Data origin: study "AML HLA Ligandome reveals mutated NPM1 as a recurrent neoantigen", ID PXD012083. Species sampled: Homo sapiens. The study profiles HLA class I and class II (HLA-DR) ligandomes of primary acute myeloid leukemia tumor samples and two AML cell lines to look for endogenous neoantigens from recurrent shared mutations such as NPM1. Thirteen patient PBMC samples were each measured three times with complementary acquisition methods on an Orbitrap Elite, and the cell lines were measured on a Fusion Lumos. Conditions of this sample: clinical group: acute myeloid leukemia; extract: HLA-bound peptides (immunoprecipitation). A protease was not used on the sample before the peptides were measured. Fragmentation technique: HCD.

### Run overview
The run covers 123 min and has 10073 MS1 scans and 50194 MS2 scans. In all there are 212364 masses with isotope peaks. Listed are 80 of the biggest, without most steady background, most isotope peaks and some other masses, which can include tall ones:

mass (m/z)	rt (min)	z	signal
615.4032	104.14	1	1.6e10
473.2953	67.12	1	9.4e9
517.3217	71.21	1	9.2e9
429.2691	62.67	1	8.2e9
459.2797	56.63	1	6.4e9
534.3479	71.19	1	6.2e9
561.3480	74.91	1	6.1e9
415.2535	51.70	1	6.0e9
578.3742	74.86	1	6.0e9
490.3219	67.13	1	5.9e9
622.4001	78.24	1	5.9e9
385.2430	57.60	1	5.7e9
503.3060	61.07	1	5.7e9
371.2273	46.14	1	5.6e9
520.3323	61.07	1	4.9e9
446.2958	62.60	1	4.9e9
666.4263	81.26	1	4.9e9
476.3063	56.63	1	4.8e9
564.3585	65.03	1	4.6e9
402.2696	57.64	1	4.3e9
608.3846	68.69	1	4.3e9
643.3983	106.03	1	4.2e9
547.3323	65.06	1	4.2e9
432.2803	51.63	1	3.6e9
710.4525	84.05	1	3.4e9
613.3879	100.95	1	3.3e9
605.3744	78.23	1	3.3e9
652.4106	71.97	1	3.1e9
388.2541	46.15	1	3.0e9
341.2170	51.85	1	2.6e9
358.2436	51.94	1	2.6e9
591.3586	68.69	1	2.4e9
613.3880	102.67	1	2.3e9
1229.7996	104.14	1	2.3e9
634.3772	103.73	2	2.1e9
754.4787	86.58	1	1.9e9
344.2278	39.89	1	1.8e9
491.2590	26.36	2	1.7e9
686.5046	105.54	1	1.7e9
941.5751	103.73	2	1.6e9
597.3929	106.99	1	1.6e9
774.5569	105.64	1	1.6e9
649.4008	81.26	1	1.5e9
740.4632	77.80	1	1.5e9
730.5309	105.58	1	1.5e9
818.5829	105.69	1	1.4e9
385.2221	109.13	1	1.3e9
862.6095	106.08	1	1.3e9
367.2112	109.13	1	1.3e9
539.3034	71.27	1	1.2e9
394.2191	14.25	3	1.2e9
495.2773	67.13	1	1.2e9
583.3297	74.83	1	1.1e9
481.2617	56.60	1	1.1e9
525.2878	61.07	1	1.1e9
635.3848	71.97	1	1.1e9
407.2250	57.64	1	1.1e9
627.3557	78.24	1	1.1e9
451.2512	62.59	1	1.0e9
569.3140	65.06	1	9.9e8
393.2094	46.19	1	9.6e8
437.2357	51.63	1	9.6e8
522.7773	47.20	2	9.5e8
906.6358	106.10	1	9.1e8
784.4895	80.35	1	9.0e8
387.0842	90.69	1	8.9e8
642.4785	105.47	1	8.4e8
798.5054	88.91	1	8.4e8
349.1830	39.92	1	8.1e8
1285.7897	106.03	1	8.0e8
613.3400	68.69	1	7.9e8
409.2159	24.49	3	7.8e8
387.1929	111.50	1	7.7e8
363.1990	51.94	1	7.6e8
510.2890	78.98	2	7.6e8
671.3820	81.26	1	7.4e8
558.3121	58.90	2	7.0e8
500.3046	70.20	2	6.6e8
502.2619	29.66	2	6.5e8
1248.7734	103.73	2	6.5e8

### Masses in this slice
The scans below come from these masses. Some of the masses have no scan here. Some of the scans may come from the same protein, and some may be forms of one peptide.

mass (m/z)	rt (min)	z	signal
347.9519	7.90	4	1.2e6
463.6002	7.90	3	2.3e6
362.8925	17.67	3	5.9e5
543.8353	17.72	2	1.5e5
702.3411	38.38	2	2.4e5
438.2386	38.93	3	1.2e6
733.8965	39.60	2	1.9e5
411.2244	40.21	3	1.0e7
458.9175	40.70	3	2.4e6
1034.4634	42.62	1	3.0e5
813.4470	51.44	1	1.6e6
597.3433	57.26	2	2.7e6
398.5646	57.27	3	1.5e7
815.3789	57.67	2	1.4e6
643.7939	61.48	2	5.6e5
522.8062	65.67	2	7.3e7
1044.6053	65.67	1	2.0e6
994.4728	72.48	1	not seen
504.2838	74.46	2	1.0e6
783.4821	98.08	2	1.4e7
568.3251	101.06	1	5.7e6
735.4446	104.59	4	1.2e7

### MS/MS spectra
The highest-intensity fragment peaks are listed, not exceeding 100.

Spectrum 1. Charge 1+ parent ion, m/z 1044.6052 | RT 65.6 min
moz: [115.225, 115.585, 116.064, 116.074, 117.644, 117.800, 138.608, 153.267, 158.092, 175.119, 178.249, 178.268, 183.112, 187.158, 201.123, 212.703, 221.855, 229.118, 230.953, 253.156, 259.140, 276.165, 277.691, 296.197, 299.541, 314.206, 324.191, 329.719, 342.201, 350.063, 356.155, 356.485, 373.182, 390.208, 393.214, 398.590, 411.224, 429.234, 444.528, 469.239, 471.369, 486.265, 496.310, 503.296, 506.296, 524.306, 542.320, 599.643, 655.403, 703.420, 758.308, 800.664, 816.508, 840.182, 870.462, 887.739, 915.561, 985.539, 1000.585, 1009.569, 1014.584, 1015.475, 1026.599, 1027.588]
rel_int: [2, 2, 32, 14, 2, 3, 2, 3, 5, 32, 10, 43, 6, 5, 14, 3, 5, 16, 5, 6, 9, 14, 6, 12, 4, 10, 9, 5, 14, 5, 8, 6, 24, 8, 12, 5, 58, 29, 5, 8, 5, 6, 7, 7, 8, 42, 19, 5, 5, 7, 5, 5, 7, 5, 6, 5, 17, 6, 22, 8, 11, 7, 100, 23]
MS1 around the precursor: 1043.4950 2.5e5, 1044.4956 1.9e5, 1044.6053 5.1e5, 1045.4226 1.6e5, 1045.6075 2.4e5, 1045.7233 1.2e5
ID: EVISLINTR 0.99
Fragment ions: 175.119 [y(1)], 201.123 [a(2)], 229.118 [b(2)], 276.165 [y(2)], 314.206 [a(3)], 342.201 [b(3)], 390.208 [y(3)], 411.224 [b(4)-18], 429.234 [b(4)], 486.265 [y(4)-17], 503.296 [y(4)], 524.306 [b(5)-18], 542.320 [b(5)], 655.403 [b(6)], 703.420 [y(6)], 816.508 [y(7)], 915.561 [y(8)], 1026.599 [prec-18], 1027.588 [prec-17]

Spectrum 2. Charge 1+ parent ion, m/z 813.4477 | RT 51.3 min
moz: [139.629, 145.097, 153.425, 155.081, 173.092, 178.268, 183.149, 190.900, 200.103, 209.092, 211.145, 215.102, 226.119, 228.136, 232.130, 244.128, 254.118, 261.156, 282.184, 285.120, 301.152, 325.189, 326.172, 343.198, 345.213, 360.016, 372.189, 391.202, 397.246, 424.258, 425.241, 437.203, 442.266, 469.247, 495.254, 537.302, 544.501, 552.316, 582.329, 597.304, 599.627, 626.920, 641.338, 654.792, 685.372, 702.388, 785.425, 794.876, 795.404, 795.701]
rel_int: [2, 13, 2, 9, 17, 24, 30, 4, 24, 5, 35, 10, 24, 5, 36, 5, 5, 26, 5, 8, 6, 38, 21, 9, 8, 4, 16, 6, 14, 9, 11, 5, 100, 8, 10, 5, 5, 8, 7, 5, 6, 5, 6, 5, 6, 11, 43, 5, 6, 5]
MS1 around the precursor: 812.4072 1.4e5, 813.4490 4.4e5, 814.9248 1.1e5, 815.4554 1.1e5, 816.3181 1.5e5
ID: ATAQPLNV 0.98
Fragment ions: 145.097 [a(2)], 173.092 [b(2)], 232.130 [y(2)], 244.128 [b(3)], 301.152 [TAQ internal], 325.189 [PLN internal], 345.213 [y(3)], 372.189 [b(4)], 424.258 [y(4)-18], 425.241 [y(4)-17], 442.266 [y(4)], 469.247 [b(5)], 582.329 [b(6)]

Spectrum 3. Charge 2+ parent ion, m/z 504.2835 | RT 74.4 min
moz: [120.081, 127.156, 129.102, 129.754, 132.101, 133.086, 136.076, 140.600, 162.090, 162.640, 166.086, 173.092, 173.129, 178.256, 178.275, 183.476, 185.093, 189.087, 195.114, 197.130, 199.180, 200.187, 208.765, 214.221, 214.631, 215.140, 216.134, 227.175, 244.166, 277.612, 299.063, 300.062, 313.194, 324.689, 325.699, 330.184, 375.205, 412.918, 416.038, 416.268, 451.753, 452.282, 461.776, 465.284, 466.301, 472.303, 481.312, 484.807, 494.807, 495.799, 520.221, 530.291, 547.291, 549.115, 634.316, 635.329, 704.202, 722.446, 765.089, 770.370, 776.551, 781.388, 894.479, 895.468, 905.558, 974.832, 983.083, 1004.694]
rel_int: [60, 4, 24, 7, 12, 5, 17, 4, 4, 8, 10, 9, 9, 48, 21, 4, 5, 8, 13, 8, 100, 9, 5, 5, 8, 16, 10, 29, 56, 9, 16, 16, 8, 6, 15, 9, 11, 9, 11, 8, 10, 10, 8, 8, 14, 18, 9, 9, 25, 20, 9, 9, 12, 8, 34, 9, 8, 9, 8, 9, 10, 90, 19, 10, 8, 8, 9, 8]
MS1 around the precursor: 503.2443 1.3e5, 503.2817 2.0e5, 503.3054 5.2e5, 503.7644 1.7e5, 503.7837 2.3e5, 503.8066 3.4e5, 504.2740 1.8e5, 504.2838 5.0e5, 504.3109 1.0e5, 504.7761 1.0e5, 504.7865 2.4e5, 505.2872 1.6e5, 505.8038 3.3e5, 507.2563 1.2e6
ID: LLFSATMPK 0.99
Fragment ions: 120.081 [immonium F], 129.102 [y(1)-18], 199.180 [a(2)], 227.175 [b(2)], 244.166 [y(2)], 375.205 [y(3)], 547.291 [y(5)], 634.316 [y(6)], 781.388 [y(7)], 894.479 [y(8)]

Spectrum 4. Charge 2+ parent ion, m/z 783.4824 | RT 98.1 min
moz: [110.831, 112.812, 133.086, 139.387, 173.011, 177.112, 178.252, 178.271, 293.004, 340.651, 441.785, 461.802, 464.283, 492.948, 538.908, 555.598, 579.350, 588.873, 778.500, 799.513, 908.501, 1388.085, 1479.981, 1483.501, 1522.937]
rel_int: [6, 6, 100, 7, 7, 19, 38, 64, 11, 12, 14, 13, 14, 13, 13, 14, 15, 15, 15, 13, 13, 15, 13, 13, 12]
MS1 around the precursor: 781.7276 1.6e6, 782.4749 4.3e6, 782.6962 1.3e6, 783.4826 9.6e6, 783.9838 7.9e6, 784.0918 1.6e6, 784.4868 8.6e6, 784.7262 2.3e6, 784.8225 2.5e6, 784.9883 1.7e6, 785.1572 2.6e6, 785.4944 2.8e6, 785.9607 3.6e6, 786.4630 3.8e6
ID: unknown

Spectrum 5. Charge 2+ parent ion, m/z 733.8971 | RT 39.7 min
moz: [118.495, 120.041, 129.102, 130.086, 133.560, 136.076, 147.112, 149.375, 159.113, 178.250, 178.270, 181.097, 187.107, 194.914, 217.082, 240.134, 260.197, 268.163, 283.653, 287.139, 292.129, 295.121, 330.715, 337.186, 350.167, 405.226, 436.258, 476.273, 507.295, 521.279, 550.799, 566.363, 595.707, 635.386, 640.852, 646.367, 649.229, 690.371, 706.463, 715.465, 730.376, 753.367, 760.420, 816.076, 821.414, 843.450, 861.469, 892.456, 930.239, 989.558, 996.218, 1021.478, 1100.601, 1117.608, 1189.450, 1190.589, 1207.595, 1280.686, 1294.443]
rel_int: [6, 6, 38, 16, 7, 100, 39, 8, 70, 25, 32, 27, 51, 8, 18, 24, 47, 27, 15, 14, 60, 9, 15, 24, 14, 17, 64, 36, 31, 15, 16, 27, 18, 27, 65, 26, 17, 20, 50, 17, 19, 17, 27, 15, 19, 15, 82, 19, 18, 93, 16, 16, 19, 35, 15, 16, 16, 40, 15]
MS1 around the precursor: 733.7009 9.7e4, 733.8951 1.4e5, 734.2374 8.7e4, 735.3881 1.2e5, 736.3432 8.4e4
ID: SVYQKTNAVSEIK 0.99
Fragment ions: 129.102 [y(1)-18], 130.086 [y(1)-17], 136.076 [immonium Y], 147.112 [y(1)], 159.113 [a(2)], 187.107 [b(2)], 217.082 [SE internal], 260.197 [y(2)], 292.129 [YQ internal], 350.167 [b(3)], 476.273 [y(4)], 550.799 [y(10)-17^2+], 640.852 [y(11)^2+], 646.367 [y(6)], 690.371 [y(12)^2+], 760.420 [y(7)], 821.414 [b(7)], 843.450 [y(8)-18], 861.469 [y(8)], 892.456 [b(8)], 989.558 [y(9)], 1100.601 [y(10)-17], 1117.608 [y(10)], 1190.589 [b(11)-17], 1207.595 [b(11)], 1280.686 [y(11)]

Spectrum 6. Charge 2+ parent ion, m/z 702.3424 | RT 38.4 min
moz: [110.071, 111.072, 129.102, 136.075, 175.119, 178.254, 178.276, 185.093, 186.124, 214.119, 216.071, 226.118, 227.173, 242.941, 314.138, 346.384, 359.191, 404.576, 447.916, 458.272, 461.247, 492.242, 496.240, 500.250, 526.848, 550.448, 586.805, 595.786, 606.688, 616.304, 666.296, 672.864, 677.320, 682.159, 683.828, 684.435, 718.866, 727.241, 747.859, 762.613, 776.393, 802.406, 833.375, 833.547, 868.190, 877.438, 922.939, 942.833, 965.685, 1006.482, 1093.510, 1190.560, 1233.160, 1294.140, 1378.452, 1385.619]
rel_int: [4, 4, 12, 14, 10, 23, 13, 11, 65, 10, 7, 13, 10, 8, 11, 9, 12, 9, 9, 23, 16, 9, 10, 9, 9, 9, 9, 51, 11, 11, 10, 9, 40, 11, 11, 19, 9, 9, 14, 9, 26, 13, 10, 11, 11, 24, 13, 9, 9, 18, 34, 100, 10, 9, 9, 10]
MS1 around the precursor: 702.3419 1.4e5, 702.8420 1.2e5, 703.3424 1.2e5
ID: NVPSETVSEASQR 0.99
Fragment ions: 175.119 [y(1)], 185.093 [PS internal], 186.124 [a(2)], 214.119 [b(2)], 461.247 [y(4)], 595.786 [y(11)^2+], 677.320 [y(6)], 776.393 [y(7)], 877.438 [y(8)], 1006.482 [y(9)], 1093.510 [y(10)], 1190.560 [y(11)]

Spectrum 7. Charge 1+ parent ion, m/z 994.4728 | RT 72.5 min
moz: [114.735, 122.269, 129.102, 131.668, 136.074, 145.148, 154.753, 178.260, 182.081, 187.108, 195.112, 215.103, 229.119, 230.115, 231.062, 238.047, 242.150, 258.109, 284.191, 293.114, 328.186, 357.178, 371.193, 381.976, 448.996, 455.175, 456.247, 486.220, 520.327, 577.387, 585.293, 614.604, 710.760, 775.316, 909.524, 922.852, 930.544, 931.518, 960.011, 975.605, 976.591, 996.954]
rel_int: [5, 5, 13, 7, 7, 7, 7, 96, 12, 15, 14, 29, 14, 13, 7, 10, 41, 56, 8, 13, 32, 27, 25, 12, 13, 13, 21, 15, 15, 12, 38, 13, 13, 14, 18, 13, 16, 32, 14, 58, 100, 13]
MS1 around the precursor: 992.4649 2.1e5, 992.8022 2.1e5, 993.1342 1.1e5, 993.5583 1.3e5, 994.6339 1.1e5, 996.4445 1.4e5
ID: DVIQEVEY 0.90
Fragment ions: 136.074 [immonium Y], 182.081 [y(1)], 187.108 [a(2)], 215.103 [b(2)], 293.114 [y(2)-18], 328.186 [b(3)], 456.247 [b(4)], 585.293 [b(5)]

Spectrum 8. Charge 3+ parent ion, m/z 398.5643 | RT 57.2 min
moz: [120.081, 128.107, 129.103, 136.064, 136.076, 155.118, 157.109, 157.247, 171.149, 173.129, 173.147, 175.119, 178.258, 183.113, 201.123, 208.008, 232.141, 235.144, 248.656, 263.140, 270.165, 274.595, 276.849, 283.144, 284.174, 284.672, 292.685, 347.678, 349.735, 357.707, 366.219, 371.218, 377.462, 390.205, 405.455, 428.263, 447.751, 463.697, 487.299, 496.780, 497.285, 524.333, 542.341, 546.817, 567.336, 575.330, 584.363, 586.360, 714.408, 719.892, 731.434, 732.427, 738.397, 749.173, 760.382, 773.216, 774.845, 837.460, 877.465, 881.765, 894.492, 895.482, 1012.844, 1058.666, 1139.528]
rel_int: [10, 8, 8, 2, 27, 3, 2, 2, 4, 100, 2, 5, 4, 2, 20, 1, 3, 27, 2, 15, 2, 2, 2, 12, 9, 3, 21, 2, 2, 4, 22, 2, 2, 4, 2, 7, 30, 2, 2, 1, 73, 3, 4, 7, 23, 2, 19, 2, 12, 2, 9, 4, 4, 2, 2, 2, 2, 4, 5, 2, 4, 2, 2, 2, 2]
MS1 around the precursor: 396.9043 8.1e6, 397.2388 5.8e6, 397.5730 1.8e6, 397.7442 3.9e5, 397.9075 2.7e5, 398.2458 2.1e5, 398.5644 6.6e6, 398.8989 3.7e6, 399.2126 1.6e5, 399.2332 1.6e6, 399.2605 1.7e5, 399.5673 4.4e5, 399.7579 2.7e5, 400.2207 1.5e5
ID: TVVYFPVRGR 0.99
Fragment ions: 120.081 [immonium F], 136.076 [immonium Y], 157.109 [y(1)-18], 173.129 [a(2)], 175.119 [y(1)], 183.113 [b(2)-18], 201.123 [b(2)], 232.141 [y(2)], 235.144 [VY-28 internal], 263.140 [VY internal], 284.174 [y(5)-17^2+], 292.685 [y(5)^2+], 357.707 [y(6)-17^2+], 366.219 [y(6)^2+], 371.218 [y(3)-17], 447.751 [y(7)^2+], 497.285 [y(8)^2+], 546.817 [y(9)^2+], 567.336 [y(5)-17], 584.363 [y(5)], 714.408 [y(6)-17], 731.434 [y(6)], 877.465 [y(7)-17], 894.492 [y(7)]

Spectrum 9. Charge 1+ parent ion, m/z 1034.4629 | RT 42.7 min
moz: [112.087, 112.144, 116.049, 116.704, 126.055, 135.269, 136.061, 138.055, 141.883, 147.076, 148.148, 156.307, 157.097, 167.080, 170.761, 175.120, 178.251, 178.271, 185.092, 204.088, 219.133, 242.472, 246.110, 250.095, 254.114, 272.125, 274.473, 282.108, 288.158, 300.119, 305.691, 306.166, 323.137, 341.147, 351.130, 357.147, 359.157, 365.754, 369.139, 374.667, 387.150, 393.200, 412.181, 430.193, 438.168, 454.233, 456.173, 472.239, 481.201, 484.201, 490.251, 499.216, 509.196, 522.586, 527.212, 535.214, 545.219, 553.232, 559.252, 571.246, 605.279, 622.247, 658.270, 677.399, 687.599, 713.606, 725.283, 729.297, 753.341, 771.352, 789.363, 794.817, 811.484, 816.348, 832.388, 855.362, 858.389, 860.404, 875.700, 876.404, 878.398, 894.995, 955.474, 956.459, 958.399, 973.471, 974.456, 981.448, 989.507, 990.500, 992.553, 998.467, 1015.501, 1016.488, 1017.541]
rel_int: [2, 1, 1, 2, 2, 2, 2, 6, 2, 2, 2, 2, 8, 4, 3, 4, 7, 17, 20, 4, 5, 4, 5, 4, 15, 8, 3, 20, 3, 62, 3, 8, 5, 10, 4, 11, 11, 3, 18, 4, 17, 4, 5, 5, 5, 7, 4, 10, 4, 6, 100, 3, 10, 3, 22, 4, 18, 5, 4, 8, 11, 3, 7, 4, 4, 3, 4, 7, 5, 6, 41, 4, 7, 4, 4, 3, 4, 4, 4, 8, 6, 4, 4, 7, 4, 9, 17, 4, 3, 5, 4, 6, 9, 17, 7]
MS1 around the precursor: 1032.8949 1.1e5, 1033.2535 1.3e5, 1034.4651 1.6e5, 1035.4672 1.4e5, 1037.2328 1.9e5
ID: TGSPSDPSSSL 0.99
Fragment ions: 219.133 [y(2)], 246.110 [b(3)], 254.114 [SPS-18 internal], 272.125 [SPS internal], 282.108 [PSD-18 internal], 288.158 [y(3)-18], 300.119 [PSD internal], 306.166 [y(3)], 359.157 [PSSS internal], 387.150 [SPSD internal], 393.200 [y(4)], 412.181 [b(5)-18], 430.193 [b(5)], 472.239 [y(5)-18], 484.201 [PSDPS internal], 490.251 [y(5)], 527.212 [b(6)-18], 545.219 [b(6)], 605.279 [y(6)], 729.297 [b(8)], 771.352 [y(8)-18], 789.363 [y(8)], 816.348 [b(9)], 858.389 [y(9)-18], 876.404 [y(9)]

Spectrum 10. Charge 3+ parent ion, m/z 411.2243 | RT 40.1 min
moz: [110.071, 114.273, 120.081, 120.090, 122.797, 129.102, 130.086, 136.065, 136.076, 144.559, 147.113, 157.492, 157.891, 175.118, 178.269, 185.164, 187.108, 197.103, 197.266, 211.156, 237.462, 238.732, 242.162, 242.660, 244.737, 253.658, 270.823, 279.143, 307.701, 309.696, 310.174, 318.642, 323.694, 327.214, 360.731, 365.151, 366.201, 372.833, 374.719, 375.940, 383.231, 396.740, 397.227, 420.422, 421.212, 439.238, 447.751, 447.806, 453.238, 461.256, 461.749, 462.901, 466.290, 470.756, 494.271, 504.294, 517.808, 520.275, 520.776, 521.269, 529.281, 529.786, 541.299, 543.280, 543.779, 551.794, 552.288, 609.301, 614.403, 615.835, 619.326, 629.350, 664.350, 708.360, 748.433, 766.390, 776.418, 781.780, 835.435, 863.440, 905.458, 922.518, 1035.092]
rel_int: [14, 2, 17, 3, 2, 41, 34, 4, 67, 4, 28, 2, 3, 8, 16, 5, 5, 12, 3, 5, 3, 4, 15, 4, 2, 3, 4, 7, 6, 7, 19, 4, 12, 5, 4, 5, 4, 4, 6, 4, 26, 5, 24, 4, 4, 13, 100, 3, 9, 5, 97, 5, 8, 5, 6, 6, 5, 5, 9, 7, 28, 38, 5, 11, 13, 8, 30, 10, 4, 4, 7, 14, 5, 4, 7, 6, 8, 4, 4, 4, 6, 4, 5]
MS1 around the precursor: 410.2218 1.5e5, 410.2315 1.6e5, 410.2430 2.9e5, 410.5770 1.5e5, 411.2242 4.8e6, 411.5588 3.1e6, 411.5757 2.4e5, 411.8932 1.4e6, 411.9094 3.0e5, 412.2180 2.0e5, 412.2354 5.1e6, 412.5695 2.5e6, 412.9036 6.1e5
ID: RVARYFEYK 0.99
Fragment ions: 120.081 [immonium F], 129.102 [y(1)-18], 130.086 [y(1)-17], 136.076 [immonium Y], 147.113 [y(1)], 242.162 [b(4)^2+], 310.174 [y(2)], 323.694 [b(5)^2+], 327.214 [b(3)], 397.227 [b(6)^2+], 421.212 [y(3)-18], 461.749 [b(7)^2+], 466.290 [b(4)-17], 529.281 [y(8)-18^2+], 543.280 [b(8)^2+], 543.779 [b(8)^2+ isotope], 629.350 [b(5)-17], 776.418 [b(6)-17], 905.458 [y(6)]

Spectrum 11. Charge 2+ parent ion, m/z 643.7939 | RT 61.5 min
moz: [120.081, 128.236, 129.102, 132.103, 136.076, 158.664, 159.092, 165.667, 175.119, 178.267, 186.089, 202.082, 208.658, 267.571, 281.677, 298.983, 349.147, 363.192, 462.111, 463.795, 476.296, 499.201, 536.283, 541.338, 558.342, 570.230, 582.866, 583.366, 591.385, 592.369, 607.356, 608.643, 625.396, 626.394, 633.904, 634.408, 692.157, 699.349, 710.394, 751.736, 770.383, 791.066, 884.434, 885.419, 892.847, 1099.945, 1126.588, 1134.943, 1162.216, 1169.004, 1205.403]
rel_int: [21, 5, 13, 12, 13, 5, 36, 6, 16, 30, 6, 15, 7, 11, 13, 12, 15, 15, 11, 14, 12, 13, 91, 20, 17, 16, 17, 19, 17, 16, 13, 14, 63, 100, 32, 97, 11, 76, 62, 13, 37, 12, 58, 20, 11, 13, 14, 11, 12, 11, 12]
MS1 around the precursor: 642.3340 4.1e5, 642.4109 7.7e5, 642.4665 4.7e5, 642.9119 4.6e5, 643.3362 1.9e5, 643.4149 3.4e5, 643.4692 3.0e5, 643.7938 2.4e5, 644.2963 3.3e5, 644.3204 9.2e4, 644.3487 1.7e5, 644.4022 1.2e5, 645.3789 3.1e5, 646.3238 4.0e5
ID: ESWNAYPYTR 0.99
Fragment ions: 136.076 [immonium Y], 159.092 [immonium W], 175.119 [y(1)], 499.201 [b(4)-18], 536.283 [y(4)], 570.230 [b(5)-18], 699.349 [y(5)], 770.383 [y(6)], 884.434 [y(7)]

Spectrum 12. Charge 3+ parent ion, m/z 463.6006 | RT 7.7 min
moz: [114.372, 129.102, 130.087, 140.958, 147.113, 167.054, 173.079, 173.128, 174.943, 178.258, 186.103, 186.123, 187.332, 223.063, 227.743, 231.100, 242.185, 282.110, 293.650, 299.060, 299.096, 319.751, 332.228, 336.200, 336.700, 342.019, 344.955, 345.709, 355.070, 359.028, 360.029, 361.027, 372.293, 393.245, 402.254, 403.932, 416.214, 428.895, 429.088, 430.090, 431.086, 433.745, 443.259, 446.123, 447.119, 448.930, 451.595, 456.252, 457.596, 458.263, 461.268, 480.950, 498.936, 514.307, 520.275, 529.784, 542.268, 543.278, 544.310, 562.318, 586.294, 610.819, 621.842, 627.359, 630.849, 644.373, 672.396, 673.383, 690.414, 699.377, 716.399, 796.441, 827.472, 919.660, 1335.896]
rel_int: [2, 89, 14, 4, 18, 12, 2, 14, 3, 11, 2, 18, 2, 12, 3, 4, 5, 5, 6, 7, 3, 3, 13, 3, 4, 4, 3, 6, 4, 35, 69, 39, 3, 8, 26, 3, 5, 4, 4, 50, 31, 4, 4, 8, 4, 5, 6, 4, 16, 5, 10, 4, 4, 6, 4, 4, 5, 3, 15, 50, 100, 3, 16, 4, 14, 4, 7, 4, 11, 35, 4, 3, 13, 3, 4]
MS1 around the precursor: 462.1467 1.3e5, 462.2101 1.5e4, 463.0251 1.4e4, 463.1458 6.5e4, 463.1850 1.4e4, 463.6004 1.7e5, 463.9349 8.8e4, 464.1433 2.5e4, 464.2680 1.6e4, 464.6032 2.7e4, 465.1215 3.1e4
ID: TVRNDLKTEGKK 0.99
Fragment ions: 129.102 [y(1)-18], 130.087 [y(1)-17], 147.113 [y(1)], 173.128 [a(2)], 186.123 [GK internal], 242.185 [LK internal], 293.650 [b(5)^2+], 332.228 [y(3)], 336.700 [y(6)-18^2+], 345.709 [y(6)^2+], 393.245 [y(7)-18^2+], 402.254 [y(7)^2+], 416.214 [KTEG internal], 443.259 [y(4)-18], 456.252 [b(8)-17^2+], 457.596 [prec-18^3+], 458.263 [DLKT internal], 461.268 [y(4)], 520.275 [b(9)-18^2+], 544.310 [y(5)-18], 562.318 [y(5)], 586.294 [b(5)], 621.842 [b(11)^2+], 644.373 [y(11)^2+], 672.396 [y(6)-18], 673.383 [y(6)-17], 690.414 [y(6)], 699.377 [b(6)], 827.472 [b(7)]

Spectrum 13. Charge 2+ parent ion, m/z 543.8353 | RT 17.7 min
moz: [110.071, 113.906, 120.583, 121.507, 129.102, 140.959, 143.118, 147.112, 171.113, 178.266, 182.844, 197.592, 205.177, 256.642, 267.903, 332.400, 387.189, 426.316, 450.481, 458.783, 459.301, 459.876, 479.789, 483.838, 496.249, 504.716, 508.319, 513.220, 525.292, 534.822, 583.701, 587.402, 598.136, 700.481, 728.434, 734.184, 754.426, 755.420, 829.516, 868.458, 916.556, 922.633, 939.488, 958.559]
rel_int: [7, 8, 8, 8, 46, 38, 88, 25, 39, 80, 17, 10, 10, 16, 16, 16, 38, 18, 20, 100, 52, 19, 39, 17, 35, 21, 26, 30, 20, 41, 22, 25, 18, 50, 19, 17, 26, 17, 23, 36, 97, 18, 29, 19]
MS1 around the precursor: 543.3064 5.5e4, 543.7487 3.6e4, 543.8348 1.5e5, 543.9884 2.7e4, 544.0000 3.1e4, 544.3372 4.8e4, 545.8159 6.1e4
ID: AVSEIKRVGK 0.99
Fragment ions: 129.102 [y(1)-18], 143.118 [a(2)], 147.112 [y(1)], 171.113 [b(2)], 387.189 [b(4)], 458.783 [y(8)^2+], 459.301 [y(4)], 508.319 [y(9)^2+], 534.822 [prec-18^2+], 587.402 [y(5)], 700.481 [y(6)], 829.516 [y(7)], 916.556 [y(8)]

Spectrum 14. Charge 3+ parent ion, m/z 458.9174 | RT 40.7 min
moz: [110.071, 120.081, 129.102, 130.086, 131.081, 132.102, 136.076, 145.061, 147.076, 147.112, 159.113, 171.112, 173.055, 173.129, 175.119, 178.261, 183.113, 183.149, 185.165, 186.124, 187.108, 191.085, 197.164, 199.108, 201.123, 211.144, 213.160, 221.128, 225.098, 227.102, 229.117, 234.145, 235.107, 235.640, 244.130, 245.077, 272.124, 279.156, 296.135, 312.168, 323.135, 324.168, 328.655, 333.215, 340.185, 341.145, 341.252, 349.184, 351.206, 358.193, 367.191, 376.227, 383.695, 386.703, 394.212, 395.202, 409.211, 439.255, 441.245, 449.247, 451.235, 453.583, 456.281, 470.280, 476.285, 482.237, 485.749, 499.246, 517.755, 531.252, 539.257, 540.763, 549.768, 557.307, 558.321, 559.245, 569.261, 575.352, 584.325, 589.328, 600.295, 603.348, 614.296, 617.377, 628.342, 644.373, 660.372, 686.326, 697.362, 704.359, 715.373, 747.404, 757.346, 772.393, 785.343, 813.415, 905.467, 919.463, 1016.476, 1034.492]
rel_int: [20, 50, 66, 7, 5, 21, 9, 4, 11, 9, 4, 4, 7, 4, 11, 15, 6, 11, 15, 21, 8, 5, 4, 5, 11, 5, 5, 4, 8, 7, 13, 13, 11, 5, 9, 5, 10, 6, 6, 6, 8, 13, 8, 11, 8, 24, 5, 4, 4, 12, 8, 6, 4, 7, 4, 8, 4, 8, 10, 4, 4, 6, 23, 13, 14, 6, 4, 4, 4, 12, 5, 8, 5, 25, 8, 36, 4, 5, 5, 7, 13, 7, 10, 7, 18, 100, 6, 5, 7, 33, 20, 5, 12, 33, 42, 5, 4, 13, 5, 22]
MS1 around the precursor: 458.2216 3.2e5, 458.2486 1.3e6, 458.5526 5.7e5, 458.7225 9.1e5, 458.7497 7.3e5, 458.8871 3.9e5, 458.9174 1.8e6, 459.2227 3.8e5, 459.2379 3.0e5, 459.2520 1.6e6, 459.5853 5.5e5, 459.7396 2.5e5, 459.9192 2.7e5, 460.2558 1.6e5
ID: KVIDFGSASHVSK 0.99
Fragment ions: 110.071 [immonium H], 120.081 [immonium F], 129.102 [y(1)-18], 130.086 [y(1)-17], 147.112 [y(1)], 211.144 [b(2)-17], 234.145 [y(2)], 235.640 [y(4)^2+], 279.156 [y(5)^2+], 296.135 [ASH internal], 324.168 [SHV internal], 333.215 [y(3)], 341.252 [b(3)], 349.184 [y(7)-18^2+], 358.193 [y(7)^2+], 386.703 [y(8)^2+], 395.202 [ASHV internal], 439.255 [b(4)-17], 451.235 [y(9)-18^2+], 456.281 [b(4)], 470.280 [y(4)], 517.755 [y(10)^2+], 557.307 [y(5)], 575.352 [a(5)], 603.348 [b(5)], 628.342 [y(6)], 660.372 [b(6)], 697.362 [y(7)-18], 715.373 [y(7)], 747.404 [b(7)], 772.393 [y(8)], 905.467 [b(9)], 919.463 [y(9)], 1016.476 [y(10)-18], 1034.492 [y(10)]

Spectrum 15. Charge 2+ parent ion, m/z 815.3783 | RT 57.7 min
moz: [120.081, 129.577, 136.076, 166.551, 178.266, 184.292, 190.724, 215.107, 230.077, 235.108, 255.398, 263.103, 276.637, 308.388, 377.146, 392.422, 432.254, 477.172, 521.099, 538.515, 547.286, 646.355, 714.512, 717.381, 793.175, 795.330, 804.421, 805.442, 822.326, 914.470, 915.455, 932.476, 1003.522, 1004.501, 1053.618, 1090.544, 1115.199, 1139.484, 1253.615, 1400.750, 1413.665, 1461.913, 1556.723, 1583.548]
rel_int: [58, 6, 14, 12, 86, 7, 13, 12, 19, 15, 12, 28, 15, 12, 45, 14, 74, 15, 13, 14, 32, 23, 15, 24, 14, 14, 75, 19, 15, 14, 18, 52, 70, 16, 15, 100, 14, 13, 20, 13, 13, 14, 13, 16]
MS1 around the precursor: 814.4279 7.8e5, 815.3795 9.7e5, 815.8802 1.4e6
ID: FDNYSAQSAVDGRTV 0.99
Fragment ions: 120.081 [immonium F], 136.076 [immonium Y], 230.077 [DN internal], 235.108 [a(2)], 263.103 [b(2)], 377.146 [b(3)], 432.254 [y(4)], 547.286 [y(5)], 646.355 [y(6)], 717.381 [y(7)], 804.421 [y(8)], 914.470 [y(9)-18], 915.455 [y(9)-17], 932.476 [y(9)], 1003.522 [y(10)], 1090.544 [y(11)], 1253.615 [y(12)]

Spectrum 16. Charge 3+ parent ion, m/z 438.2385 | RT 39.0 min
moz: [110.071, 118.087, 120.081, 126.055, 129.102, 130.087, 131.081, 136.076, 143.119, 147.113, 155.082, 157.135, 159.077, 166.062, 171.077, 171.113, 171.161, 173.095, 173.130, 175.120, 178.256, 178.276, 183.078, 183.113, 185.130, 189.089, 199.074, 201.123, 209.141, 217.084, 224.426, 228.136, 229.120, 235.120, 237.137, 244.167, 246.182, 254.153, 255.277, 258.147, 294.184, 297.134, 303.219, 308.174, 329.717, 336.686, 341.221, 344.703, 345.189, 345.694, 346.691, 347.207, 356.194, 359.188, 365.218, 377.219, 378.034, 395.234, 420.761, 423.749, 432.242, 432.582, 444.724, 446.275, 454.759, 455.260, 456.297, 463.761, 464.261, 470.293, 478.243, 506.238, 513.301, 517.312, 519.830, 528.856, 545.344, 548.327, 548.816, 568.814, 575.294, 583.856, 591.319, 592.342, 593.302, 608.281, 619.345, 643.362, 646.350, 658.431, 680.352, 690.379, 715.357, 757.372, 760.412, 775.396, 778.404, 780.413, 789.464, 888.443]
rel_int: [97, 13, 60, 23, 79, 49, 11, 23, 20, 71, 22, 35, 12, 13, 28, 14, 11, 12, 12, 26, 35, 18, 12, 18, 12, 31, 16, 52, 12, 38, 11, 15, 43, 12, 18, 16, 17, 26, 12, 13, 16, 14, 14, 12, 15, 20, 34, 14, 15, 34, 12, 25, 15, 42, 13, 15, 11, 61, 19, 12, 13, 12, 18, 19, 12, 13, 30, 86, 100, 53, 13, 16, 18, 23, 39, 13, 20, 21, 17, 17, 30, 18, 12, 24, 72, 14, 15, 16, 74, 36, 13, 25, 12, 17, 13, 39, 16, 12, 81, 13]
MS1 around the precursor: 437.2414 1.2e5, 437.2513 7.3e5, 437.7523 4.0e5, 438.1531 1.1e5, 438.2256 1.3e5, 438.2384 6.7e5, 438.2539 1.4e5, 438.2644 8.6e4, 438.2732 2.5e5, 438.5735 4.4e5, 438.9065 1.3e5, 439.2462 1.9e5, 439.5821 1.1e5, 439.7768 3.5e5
ID: ESAVHPREIFK 0.99
Fragment ions: 110.071 [immonium H], 120.081 [immonium F], 129.102 [y(1)-18], 130.087 [y(1)-17], 147.113 [y(1)], 189.089 [a(2)], 199.074 [b(2)-18], 217.084 [b(2)], 258.147 [SAV internal], 294.184 [y(2)], 308.174 [AVH internal], 395.234 [y(6)^2+], 432.242 [prec-18^3+], 444.724 [b(8)-18^2+], 454.759 [y(7)-18^2+], 455.260 [y(7)-17^2+], 463.761 [y(7)^2+], 464.261 [y(7)^2+ isotope], 506.238 [b(5)-18], 513.301 [y(8)^2+], 548.816 [y(9)^2+], 575.294 [b(10)-17^2+], 592.342 [y(10)^2+], 643.362 [PREIF internal], 789.464 [y(6)], 888.443 [b(8)-18]

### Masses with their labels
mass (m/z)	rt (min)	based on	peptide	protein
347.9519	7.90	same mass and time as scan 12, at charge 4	TVRNDLKTEGKK	ATXN3
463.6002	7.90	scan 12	TVRNDLKTEGKK	ATXN3
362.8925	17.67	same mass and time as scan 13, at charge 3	AVSEIKRVGK	DBNL
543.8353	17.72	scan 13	AVSEIKRVGK	DBNL
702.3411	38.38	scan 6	NVPSETVSEASQR	HYLS1
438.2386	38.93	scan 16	ESAVHPREIFK	DBNL
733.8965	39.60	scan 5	SVYQKTNAVSEIK	DBNL
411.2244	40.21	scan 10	RVARYFEYK	HYLS1
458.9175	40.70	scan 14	KVIDFGSASHVSK	HIPK1 (or a close relative)
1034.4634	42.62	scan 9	TGSPSDPSSSL	FRMD8
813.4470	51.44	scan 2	ATAQPLNV	HIPK1
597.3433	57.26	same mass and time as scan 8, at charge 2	TVVYFPVRGR	GSTP1
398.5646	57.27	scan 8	TVVYFPVRGR	GSTP1
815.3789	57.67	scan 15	FDNYSAQSAVDGRTV	RHOG
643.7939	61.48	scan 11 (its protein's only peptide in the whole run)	ESWNAYPYTR	PITPNM1 (or a close relative) (rests on one peptide)
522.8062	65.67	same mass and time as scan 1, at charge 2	EVISLINTR	FAF2
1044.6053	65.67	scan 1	EVISLINTR	FAF2
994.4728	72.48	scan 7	DVIQEVEY	DDX41
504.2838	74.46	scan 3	LLFSATMPK	DDX41
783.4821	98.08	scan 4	not assigned	-
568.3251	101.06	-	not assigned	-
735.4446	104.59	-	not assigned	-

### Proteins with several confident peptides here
- Scans 2 and 14: 2 peptides of Homeodomain-interacting protein kinase 1 (HIPK1, Q86Z02). These scans cover residues 334-346 and 820-827 of its 1210 residues. 1 of the peptides could also come from a close relative.
- Scans 3 and 7: 2 peptides of Probable ATP-dependent RNA helicase DDX41 (DDX41, Q9UJV9). These scans cover residues 372-380 and 407-414 of its 622 residues.
- Scans 5, 13 and 16: 3 peptides of Drebrin-like protein (DBNL, Q9UJU6). These scans cover residues 160-176 and 252-262 of its 430 residues.
- Scans 6 and 10: 2 peptides of Centriolar and ciliogenesis-associated protein HYLS1 (HYLS1, Q96M11). These scans cover residues 76-88 and 212-220 of its 299 residues.